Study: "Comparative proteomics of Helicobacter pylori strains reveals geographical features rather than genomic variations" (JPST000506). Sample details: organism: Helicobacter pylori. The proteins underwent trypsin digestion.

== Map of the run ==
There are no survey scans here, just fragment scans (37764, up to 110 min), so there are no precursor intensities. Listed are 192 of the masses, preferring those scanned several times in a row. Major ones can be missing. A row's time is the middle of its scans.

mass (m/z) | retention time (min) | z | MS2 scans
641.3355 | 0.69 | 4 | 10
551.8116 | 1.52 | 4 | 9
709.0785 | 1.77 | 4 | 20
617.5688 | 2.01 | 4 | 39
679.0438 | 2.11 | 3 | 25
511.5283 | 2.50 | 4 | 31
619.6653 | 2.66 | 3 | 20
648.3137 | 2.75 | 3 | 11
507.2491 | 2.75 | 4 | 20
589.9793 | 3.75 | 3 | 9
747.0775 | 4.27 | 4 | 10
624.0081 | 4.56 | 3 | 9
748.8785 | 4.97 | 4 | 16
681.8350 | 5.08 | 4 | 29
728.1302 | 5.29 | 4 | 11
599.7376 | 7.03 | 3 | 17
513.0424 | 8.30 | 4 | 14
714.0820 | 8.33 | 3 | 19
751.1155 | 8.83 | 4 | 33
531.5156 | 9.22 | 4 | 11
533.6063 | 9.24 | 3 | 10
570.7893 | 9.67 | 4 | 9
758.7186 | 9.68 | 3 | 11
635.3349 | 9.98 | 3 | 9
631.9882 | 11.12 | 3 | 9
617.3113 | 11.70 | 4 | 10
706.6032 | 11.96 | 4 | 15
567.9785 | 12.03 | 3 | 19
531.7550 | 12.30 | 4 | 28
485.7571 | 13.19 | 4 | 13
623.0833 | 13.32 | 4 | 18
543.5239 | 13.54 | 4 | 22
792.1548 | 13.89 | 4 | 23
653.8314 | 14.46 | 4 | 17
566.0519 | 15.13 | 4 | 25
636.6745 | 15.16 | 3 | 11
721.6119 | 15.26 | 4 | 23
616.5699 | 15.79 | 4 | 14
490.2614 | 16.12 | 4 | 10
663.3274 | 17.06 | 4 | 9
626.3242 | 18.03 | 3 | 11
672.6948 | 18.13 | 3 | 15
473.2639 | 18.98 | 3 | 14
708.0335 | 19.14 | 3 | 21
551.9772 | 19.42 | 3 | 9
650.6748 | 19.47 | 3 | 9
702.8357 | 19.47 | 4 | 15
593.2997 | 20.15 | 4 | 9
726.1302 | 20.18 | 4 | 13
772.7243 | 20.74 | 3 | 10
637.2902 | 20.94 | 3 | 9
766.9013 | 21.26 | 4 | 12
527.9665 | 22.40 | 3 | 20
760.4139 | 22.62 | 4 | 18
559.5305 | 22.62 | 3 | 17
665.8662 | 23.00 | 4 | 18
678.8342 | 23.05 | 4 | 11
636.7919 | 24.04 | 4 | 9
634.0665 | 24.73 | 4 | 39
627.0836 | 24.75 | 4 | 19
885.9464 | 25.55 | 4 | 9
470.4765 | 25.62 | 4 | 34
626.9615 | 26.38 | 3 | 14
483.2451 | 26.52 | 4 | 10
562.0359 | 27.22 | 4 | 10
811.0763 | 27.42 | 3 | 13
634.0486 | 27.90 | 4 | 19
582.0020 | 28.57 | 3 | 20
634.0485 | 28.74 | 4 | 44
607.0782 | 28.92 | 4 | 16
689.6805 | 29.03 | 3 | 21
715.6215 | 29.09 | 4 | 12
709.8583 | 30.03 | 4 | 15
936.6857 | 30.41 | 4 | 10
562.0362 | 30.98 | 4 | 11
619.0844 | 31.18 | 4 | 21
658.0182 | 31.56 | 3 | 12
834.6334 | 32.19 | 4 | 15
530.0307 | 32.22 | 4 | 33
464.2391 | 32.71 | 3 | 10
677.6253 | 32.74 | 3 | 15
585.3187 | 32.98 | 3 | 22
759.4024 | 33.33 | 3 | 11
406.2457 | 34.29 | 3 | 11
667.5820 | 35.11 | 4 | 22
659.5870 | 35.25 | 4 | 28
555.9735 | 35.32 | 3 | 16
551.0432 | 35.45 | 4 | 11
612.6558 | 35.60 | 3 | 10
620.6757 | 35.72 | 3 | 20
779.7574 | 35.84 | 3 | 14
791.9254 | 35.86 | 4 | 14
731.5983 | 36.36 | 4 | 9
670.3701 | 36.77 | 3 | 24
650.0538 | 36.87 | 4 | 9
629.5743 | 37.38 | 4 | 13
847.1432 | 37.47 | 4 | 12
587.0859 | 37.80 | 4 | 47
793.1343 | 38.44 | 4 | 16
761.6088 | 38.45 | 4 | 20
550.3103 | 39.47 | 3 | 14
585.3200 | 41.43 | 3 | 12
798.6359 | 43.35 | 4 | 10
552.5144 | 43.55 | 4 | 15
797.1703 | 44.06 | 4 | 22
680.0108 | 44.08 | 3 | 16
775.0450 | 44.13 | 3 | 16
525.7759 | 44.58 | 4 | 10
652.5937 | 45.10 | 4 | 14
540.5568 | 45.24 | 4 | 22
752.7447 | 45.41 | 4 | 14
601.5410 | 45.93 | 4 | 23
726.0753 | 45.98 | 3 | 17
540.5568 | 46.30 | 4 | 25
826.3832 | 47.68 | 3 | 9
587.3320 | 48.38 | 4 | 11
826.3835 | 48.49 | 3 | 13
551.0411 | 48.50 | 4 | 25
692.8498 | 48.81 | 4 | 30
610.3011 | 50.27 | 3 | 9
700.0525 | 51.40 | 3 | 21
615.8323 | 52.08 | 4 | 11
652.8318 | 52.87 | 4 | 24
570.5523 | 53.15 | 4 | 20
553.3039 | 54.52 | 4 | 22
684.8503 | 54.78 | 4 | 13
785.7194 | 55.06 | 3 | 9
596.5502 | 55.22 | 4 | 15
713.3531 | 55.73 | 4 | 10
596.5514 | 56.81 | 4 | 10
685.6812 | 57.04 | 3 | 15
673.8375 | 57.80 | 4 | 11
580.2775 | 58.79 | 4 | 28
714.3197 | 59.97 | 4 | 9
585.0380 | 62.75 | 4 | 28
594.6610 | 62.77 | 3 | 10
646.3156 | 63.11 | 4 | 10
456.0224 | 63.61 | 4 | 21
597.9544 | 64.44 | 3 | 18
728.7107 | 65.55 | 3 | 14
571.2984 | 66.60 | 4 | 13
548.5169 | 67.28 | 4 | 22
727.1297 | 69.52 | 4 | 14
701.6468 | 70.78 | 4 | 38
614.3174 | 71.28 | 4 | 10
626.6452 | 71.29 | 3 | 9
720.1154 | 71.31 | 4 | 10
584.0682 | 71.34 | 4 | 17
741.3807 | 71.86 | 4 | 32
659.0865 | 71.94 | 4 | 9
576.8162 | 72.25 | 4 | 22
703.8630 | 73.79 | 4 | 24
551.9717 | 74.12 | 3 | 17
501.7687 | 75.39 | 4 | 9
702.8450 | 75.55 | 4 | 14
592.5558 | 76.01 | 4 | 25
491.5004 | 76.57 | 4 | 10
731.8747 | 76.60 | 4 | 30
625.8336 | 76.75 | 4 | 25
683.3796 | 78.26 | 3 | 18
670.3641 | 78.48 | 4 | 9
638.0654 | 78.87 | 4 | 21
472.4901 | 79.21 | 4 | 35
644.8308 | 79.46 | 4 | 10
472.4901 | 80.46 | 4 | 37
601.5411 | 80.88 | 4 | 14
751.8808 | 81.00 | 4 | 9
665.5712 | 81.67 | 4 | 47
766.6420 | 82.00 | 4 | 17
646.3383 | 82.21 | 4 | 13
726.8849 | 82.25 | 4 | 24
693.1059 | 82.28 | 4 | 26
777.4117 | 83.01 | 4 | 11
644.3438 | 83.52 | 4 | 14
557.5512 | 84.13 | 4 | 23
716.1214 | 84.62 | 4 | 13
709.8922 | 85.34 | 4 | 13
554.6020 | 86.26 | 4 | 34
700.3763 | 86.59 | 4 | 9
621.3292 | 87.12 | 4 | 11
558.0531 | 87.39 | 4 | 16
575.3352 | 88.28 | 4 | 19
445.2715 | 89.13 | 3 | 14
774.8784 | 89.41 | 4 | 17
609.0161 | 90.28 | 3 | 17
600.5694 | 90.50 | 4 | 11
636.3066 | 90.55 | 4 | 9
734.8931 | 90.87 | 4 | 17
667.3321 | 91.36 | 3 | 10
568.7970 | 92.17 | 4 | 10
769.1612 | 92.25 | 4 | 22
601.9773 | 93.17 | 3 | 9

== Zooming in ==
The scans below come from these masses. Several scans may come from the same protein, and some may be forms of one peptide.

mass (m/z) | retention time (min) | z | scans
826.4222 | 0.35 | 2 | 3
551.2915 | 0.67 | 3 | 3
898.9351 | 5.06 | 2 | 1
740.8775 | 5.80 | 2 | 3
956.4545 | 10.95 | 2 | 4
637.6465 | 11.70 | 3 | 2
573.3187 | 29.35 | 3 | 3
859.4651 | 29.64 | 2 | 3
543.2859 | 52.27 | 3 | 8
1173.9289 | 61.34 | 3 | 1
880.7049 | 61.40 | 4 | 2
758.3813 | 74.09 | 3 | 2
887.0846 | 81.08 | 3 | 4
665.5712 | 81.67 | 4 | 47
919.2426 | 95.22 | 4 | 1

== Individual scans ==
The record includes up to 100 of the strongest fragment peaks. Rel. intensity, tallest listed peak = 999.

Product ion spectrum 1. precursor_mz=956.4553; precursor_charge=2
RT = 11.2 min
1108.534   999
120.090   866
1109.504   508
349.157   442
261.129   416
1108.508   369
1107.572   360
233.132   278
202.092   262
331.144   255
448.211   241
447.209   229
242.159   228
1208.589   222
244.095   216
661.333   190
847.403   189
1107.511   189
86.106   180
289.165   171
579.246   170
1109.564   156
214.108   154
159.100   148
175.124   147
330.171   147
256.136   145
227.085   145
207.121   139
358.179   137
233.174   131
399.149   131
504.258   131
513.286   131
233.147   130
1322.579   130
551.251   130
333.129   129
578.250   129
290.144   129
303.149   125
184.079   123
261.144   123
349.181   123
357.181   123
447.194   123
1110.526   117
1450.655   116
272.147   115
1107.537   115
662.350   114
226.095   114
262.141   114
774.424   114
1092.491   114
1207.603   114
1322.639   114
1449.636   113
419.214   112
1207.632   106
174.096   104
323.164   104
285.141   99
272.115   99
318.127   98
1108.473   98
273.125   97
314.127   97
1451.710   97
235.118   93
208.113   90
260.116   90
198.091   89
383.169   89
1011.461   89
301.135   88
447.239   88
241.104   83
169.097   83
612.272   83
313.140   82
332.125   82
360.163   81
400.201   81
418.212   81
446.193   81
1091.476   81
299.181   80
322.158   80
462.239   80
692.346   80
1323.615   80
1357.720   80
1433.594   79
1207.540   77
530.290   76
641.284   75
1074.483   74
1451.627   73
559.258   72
Matched peaks:
289.165	y2
331.144	b3-H2O
332.125	b3-NH3
349.157	b3
400.201	y3-H2O
418.212	y3
462.239	b4
513.286	y4-H2O
847.403	y13-NH3 2+
1011.461	y7
1108.534	y8
1207.603	y9
1322.639	y10
1450.655	y11
Peptide candidates: {"NSFLQDVPYWMLQ(+0.98)NR": "likely", "NSFLQDVPYWMLQN(+0.98)R": "unlikely"}
Positional isomers that this scan does not fully resolve.

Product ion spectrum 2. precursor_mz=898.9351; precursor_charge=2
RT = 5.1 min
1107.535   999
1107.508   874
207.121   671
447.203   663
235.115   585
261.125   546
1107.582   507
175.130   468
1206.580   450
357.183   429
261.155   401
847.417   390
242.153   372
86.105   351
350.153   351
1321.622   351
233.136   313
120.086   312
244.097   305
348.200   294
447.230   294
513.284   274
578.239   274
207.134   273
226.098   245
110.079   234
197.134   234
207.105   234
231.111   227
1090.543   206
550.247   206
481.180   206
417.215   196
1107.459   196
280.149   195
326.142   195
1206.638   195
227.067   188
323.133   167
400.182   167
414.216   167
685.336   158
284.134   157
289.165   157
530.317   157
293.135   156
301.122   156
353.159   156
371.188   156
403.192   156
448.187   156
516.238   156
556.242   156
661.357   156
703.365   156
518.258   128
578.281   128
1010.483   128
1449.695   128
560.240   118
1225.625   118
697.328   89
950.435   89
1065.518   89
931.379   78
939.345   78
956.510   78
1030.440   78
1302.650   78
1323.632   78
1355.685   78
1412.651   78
Matched peaks:
289.165	y2
417.215	y3
513.284	y4-NH3
661.357	y5
847.417	y6
1010.483	y7
1107.535	y8
1321.622	y10
1449.695	y11
Peptide candidates: {"SFLQDVPYWMLQNR": "confident"}

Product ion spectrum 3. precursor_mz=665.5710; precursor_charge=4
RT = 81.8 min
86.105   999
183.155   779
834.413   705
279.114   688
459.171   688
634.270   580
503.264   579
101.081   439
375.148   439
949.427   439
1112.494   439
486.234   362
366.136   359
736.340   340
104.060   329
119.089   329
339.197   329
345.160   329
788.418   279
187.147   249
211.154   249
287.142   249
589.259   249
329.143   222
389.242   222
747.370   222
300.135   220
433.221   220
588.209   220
Matched peaks:
187.147	a2
329.143	int. NVD
339.197	int. QPI
486.234	y4-NH3
503.264	y4
589.259	b5
736.340	b6
747.370	y6
834.413	y7
949.427	y8
1112.494	y9
Peptide candidates: {"ITNEMFIQMTQPIYDSLMNVDR": "likely", "ITNEMFIQMTKPIYDSLMNVDR": "unlikely"}
The evidence is split between these peptides.

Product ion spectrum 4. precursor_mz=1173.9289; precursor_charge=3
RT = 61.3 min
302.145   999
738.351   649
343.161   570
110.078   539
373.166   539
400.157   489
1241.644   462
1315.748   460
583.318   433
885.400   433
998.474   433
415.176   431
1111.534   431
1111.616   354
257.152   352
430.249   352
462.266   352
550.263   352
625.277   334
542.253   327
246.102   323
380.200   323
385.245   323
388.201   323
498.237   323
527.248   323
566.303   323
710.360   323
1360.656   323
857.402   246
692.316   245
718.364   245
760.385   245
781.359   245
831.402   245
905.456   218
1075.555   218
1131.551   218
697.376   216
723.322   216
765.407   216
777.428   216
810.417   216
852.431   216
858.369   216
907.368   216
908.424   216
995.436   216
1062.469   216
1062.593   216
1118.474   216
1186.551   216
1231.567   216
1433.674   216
Matched peaks:
373.166	b4
738.351	b7
831.402	b15 2+
885.400	b8
998.474	b9
1131.551	b21 2+
1315.748	y12
Peptide candidates: {"DSVALDHFLIEHGINSVDIEGIGKNDLMNLLK": "possible"}

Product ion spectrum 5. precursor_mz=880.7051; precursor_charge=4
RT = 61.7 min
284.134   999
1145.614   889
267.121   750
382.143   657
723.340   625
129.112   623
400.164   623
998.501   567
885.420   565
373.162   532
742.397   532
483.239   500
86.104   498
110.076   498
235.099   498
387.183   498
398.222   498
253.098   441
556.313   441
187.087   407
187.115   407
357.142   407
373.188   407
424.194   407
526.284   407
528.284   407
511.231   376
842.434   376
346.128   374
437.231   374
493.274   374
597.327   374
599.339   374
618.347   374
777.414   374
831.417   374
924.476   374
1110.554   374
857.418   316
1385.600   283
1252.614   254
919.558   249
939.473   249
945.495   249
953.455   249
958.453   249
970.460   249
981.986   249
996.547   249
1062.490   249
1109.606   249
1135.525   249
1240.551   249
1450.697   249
Matched peaks:
831.417	b15 2+
857.418	a8
885.420	b8
924.476	b17 2+
981.986	b18 2+
998.501	b9
1145.614	y10
Peptide candidates: {"DSVALDHFLIEHGINSVDIEGIGKNDLMNLLK": "possible"}

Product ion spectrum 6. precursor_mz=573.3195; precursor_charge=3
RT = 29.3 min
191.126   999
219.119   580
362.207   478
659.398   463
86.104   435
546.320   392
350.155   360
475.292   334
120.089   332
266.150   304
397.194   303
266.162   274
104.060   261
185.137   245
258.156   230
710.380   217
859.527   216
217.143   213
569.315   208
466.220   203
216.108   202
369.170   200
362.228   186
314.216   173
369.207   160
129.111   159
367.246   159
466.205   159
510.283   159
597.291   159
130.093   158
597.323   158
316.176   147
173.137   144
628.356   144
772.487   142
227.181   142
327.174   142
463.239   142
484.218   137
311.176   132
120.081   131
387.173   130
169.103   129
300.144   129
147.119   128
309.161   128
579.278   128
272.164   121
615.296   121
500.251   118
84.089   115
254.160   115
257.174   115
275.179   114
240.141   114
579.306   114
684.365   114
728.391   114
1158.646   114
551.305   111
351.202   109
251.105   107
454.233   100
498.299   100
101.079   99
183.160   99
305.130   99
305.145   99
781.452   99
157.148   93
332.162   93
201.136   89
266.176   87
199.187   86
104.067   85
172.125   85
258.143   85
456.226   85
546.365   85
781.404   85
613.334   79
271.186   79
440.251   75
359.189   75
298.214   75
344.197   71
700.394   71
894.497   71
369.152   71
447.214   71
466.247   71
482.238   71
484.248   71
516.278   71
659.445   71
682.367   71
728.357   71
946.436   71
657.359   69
Matched peaks:
120.081	Imm-F
258.143	y2-NH3
266.150	int. PPA
298.214	int. LIA
332.162	int. MSL
344.197	y3-H2O
350.155	b3
362.207	y3
387.173	int. PAMS
463.239	b4
475.292	y4
500.251	int. PAMSL
546.320	y5
613.334	int. PAMSLI
628.356	y12 2+
659.398	y6
710.380	b7-H2O
728.391	b7
772.487	y7
859.527	y8
946.436	b9
1158.646	y11
Peptide candidates: {"AFMLPPAMSLIALSQK": "confident"}

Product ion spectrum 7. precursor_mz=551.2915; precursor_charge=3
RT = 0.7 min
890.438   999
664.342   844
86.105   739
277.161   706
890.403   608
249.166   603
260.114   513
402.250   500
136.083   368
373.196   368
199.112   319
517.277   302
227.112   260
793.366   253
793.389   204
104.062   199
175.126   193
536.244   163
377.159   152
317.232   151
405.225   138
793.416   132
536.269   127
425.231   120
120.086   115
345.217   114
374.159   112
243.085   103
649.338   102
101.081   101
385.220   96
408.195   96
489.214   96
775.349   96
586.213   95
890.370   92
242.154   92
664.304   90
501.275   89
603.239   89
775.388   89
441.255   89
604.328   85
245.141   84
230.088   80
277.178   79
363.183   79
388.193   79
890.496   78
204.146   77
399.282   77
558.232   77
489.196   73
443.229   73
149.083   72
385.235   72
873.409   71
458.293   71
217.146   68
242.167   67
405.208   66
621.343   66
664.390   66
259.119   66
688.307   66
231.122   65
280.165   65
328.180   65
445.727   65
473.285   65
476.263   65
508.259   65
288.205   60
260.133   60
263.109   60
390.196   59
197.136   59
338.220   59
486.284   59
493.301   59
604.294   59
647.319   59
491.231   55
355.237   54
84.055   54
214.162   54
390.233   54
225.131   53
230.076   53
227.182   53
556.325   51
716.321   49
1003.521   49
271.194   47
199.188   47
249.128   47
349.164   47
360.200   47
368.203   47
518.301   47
Matched peaks:
288.205	y2
355.237	int. QLI
385.220	y3-NH3
388.193	y6-H2O 2+
402.250	y3
408.195	b3
445.727	y7 2+
489.196	int. PEFD
508.259	a4
517.277	y4
536.244	b4
603.239	int. PEFDN
621.343	a5
647.319	y5-NH3
649.338	b5
664.342	y5
716.321	int. PEFDNI
775.388	y6-H2O
793.389	y6
873.409	y7-NH3
890.438	y7
1003.521	y8
Peptide candidates: {"YLMQLIPEFDNIR": "confident"}

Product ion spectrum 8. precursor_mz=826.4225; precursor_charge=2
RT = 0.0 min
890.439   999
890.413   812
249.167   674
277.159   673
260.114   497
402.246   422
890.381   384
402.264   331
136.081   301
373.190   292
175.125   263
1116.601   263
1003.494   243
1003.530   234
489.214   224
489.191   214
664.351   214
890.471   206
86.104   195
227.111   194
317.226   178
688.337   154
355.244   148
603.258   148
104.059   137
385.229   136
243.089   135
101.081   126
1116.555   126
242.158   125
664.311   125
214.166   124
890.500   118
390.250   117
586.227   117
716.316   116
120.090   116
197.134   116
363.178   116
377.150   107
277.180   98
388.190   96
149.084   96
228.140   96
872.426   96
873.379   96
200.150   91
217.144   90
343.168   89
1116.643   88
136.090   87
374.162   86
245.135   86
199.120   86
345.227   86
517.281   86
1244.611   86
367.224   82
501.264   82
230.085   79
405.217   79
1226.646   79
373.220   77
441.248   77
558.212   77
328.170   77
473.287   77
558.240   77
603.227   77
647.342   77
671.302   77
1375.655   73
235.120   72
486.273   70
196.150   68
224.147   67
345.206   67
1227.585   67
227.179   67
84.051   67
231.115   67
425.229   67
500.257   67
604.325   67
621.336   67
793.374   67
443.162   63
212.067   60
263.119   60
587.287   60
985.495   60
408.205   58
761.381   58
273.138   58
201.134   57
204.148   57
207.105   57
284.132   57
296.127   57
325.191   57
The same neutral mass as scan 7, at another charge. Shared peaks include that scan's b3, y3, y4, y5, y6, y7 and y8.
Matched peaks:
277.159	b2
373.190	int. LMQ
377.150	int. FDN
385.229	y3-NH3
388.190	y6-H2O 2+
402.246	y3
408.205	b3
500.257	y4-NH3
517.281	y4
664.351	y5
793.374	y6
872.426	y7-H2O
890.439	y7
985.495	y8-H2O
1003.530	y8
1116.601	y9
1226.646	y10-H2O
Peptide candidates: {"YLMQLIPEFDNIR": "confident"}

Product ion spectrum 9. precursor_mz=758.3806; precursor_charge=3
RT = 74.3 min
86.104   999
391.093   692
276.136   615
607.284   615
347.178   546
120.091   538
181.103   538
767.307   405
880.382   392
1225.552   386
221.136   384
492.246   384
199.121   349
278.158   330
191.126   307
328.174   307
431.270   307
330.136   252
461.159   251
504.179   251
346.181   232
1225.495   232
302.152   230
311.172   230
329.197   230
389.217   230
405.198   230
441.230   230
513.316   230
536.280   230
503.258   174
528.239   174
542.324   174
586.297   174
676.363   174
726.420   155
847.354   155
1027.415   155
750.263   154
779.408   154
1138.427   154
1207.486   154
Matched peaks:
278.158	y2
347.178	b3
389.217	int. QFL
391.093	int. C(+57.02)N(+0.98)D
492.246	y4
504.179	int. IC(+57.02)N(+0.98)D
607.284	y5
767.307	y6
880.382	y7
1225.552	y10
Peptide candidates: {"AFQFLGLSALPTFIC(+57.02)N(+0.98)DVMK": "probable"}

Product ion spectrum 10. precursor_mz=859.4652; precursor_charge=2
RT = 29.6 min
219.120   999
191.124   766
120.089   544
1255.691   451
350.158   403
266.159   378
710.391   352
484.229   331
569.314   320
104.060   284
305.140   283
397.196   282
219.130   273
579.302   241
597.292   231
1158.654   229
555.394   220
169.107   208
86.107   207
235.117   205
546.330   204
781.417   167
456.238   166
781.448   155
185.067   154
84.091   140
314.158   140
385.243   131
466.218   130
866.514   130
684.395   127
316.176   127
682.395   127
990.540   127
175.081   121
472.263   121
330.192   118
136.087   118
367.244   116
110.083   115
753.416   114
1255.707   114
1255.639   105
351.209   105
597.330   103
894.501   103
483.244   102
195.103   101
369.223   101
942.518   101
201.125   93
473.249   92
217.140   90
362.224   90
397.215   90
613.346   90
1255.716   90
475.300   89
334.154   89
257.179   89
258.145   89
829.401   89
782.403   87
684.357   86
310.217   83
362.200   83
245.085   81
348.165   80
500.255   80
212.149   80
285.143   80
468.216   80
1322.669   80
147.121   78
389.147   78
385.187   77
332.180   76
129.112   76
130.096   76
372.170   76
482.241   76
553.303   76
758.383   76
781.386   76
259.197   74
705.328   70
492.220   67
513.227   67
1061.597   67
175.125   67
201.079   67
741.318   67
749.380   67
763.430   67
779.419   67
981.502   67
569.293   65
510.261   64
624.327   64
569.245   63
Same neutral mass as scan 6, in a different charge state and at about the same time. Recurring here: that scan's b3, y3, y5 and y11.
Matched peaks:
258.145	y2-NH3
350.158	b3
362.200	y3
546.330	y5
1061.597	y10
1158.654	y11
1255.707	y12
Peptide candidates: {"AFMLPPAMSLIALSQK": "probable"}

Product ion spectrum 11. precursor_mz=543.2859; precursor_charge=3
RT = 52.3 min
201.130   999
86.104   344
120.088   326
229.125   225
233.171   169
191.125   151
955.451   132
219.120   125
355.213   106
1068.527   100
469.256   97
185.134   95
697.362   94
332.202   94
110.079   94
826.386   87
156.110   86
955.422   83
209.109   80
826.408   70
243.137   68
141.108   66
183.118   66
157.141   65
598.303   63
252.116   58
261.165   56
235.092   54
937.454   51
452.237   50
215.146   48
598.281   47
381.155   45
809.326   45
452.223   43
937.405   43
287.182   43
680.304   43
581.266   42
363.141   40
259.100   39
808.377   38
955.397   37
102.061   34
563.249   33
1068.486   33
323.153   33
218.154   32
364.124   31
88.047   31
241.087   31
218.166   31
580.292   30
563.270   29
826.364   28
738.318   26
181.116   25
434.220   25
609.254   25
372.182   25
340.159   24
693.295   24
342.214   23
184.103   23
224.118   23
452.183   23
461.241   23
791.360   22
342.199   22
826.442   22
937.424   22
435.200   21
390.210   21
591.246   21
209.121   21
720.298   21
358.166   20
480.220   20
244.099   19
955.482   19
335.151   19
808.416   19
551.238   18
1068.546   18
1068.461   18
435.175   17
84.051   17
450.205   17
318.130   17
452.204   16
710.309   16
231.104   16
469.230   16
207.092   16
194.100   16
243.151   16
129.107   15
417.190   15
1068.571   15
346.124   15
Matched peaks:
218.154	y2
342.199	b3
355.213	y3
452.223	y4-NH3
469.230	y8-H2O 2+
469.256	y4
580.292	y5-H2O
581.266	y5-NH3
598.303	y5
697.362	y6
826.408	y7
937.424	y8-H2O
955.451	y8
1068.527	y9
Peptide candidates: {"DILAFLEEVENHAK": "probable"}

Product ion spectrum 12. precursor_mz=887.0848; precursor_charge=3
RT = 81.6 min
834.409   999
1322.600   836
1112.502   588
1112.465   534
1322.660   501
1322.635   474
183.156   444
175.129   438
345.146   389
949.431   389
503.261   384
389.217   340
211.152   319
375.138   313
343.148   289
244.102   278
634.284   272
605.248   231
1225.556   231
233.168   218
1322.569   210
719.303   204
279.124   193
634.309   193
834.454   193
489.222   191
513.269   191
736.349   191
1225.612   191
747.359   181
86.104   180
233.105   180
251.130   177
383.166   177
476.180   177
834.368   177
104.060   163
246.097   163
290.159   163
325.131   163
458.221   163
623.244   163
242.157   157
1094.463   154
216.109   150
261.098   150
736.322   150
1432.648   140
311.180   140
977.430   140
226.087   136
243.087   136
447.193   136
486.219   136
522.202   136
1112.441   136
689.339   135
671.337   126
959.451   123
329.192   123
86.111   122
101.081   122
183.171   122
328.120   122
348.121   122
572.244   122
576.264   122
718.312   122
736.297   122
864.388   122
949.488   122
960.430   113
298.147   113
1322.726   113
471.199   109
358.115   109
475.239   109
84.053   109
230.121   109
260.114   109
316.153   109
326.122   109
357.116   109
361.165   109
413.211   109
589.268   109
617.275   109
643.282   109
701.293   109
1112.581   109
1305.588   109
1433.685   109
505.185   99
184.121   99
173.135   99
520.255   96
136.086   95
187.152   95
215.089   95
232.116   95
Matched peaks:
389.217	y3
447.193	int. DSLM
458.221	b4
476.180	int. TNEM
503.261	y4
520.255	int. MFIQ
522.202	int. NEMF
572.244	b5-NH3
576.264	int. PIYDS
589.268	b5
617.275	y5-NH3
634.309	y5
718.312	b6-H2O
719.303	b6-NH3
736.322	b6
834.409	y7
949.431	y8
959.451	b8-H2O
960.430	b8-NH3
1112.502	y9
1225.612	y10
1322.635	y11
1433.685	y12-NH3
Peptide candidates: {"ITNEMFIQMTQPIYDSLMNVDR": "confident"}

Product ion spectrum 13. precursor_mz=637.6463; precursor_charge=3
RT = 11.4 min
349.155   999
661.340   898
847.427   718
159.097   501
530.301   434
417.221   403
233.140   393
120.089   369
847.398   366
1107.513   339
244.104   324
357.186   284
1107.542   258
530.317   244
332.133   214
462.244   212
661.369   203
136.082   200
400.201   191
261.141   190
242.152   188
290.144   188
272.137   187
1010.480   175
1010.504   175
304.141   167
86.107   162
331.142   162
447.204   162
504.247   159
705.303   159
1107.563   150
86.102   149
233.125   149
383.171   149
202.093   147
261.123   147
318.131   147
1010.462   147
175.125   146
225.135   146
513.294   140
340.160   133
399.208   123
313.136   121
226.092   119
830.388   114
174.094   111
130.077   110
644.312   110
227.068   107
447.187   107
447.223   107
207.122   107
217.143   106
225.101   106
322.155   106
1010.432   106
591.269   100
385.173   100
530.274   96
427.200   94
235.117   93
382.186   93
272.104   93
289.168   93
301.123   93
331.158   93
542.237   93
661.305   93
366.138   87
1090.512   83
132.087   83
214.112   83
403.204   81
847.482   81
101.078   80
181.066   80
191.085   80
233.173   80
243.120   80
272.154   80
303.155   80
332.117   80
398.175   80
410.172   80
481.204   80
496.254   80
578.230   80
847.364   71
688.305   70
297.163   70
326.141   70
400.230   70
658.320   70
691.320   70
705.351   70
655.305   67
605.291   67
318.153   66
Against scan 2, the neutral mass is about 114.06 Da heavier. The peaks in common include that scan's y3, y6, y7 and y8.
Matched peaks:
272.137	y2-NH3
331.142	b3-H2O
349.155	b3
399.208	y3-H2O
400.201	y3-NH3
417.221	y3
447.204	int. PYW
504.247	int. FLQD
530.301	y4
644.312	y5-NH3
661.340	y5
688.305	b6-NH3
830.388	y6-NH3
847.427	y6
1010.480	y7
1090.512	y8-NH3
1107.542	y8
Peptide candidates: {"NSFLQDVPYWMLQNR": "confident"}

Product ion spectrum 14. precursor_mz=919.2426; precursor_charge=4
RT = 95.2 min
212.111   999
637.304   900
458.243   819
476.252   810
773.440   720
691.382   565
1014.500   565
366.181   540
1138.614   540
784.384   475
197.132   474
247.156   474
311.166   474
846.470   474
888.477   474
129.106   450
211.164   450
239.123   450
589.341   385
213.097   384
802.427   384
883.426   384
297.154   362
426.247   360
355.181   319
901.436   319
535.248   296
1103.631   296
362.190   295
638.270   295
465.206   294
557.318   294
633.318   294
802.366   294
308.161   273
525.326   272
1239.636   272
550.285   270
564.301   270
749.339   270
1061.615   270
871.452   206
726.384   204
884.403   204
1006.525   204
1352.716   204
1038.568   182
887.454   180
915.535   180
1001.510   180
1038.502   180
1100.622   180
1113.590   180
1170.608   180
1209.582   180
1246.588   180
Matched peaks:
458.243	y5-H2O
476.252	y5
589.341	y6
637.304	b6-H2O
638.270	b6-NH3
773.440	y8
802.366	b7
846.470	y16 2+
871.452	y9-NH3
883.426	b8-H2O
884.403	b8-NH3
888.477	y9
901.436	b8
1113.590	b10
1138.614	y11
Peptide candidates: {"ETNPNVFVIVDAITALGVEPLEITHIDALIGGSQK": "probable"}

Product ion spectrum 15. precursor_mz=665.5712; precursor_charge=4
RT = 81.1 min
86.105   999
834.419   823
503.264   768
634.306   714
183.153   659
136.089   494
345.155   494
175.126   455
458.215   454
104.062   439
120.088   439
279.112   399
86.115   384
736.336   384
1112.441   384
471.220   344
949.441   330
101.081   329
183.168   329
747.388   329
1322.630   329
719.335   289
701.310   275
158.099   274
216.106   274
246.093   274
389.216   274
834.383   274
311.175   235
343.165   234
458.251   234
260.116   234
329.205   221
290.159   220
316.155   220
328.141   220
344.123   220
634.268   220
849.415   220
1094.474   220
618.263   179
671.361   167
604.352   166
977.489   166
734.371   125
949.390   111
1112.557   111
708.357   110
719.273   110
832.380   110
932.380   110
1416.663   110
Same neutral mass as scan 12, at another charge and at about the same time. The peaks in common include that scan's b6, y3, y4, y5, y7, y8 and y11.
Matched peaks:
311.175	b3-H2O
389.216	y3
503.264	y4
634.306	y5
736.336	b6
747.388	y6
832.380	b7-NH3
834.419	y7
849.415	b7
949.441	y8
977.489	b8
1094.474	y9-H2O
1322.630	y11
1416.663	b12-H2O
Peptide candidates: {"ITNEMFIQMTQPIYDSLMNVDR": "likely", "ITNEMFIQM(+15.99)TQPIFDSLMNVDR": "unlikely", "ITNEMFIQMTKPIYDSLMNVDR": "unlikely"}
The evidence is split between these peptides.

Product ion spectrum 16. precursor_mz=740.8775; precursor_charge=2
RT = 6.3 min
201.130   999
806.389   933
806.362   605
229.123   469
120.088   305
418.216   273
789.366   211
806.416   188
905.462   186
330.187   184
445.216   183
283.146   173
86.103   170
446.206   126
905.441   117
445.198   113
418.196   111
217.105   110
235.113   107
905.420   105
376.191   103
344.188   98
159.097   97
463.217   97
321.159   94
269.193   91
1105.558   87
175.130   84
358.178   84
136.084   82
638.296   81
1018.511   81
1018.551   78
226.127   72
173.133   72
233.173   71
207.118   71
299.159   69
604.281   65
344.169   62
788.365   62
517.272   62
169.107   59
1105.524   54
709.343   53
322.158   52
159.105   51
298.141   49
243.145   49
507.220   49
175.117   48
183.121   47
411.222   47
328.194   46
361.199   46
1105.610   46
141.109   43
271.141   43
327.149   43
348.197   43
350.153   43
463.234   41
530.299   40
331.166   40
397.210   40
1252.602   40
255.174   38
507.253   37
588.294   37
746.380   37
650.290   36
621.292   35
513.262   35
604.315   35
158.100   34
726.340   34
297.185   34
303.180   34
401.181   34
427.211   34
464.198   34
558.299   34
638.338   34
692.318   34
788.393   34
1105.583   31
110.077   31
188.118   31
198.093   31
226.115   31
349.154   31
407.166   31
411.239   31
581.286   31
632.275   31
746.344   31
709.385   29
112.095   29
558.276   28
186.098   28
Matched peaks: no assignments
Peptide candidates: no confident match

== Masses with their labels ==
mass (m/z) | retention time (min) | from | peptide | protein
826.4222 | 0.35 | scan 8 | YLMQLIPEFDNIR | dapD
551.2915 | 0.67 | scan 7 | YLMQLIPEFDNIR | dapD
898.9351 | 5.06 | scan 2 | SFLQDVPYWMLQNR | Tumor necrosis factor alpha-inducing protein (A0A024C515)
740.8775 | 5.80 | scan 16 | no label | -
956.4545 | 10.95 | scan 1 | NSFLQDVPYWMLQ(+0.98)NR (site uncertain) | Tumor necrosis factor alpha-inducing protein (A0A024C515)
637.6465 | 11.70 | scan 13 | NSFLQDVPYWMLQNR | Tumor necrosis factor alpha-inducing protein (A0A024C515)
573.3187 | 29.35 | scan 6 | AFMLPPAMSLIALSQK | Alanine--glyoxylate aminotransferase family protein (A0AAE7TSC4)
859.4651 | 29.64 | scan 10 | AFMLPPAMSLIALSQK | Alanine--glyoxylate aminotransferase family protein (A0AAE7TSC4)
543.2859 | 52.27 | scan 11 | DILAFLEEVENHAK | gyrB
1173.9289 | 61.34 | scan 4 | DSVALDHFLIEHGINSVDIEGIGKNDLMNLLK (uncertain) | gyrB, if the peptide is right
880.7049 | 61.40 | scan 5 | DSVALDHFLIEHGINSVDIEGIGKNDLMNLLK (uncertain) | gyrB, if the peptide is right
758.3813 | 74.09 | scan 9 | AFQFLGLSALPTFIC(+57.02)N(+0.98)DVMK | NADPH quinone reductase MdaB (A0A2A6T2B6)
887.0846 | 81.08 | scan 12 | ITNEMFIQMTQPIYDSLMNVDR | Tumor necrosis factor alpha-inducing protein (A0A024C515)
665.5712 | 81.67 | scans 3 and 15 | ITNEMFIQMTQPIYDSLMNVDR (uncertain) | Tumor necrosis factor alpha-inducing protein (A0A024C515), if the peptide is right
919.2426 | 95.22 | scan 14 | ETNPNVFVIVDAITALGVEPLEITHIDALIGGSQK | a variant or close relative of Alanine--glyoxylate aminotransferase family protein (A0AAE7TSC4)

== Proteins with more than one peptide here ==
- Scans 1, 2, 12 and 13: 3 peptides of Tumor necrosis factor alpha-inducing protein (BIZ48_02855, A0A024C515). These scans cover residues 34-48 and 105-126 of its 192 residues. Scans 3 and 15 may belong here too.
- Scans 6, 10 and 14: 2 peptides of Alanine--glyoxylate aminotransferase family protein (HG562_03265, A0AAE7TSC4) or of its close relatives.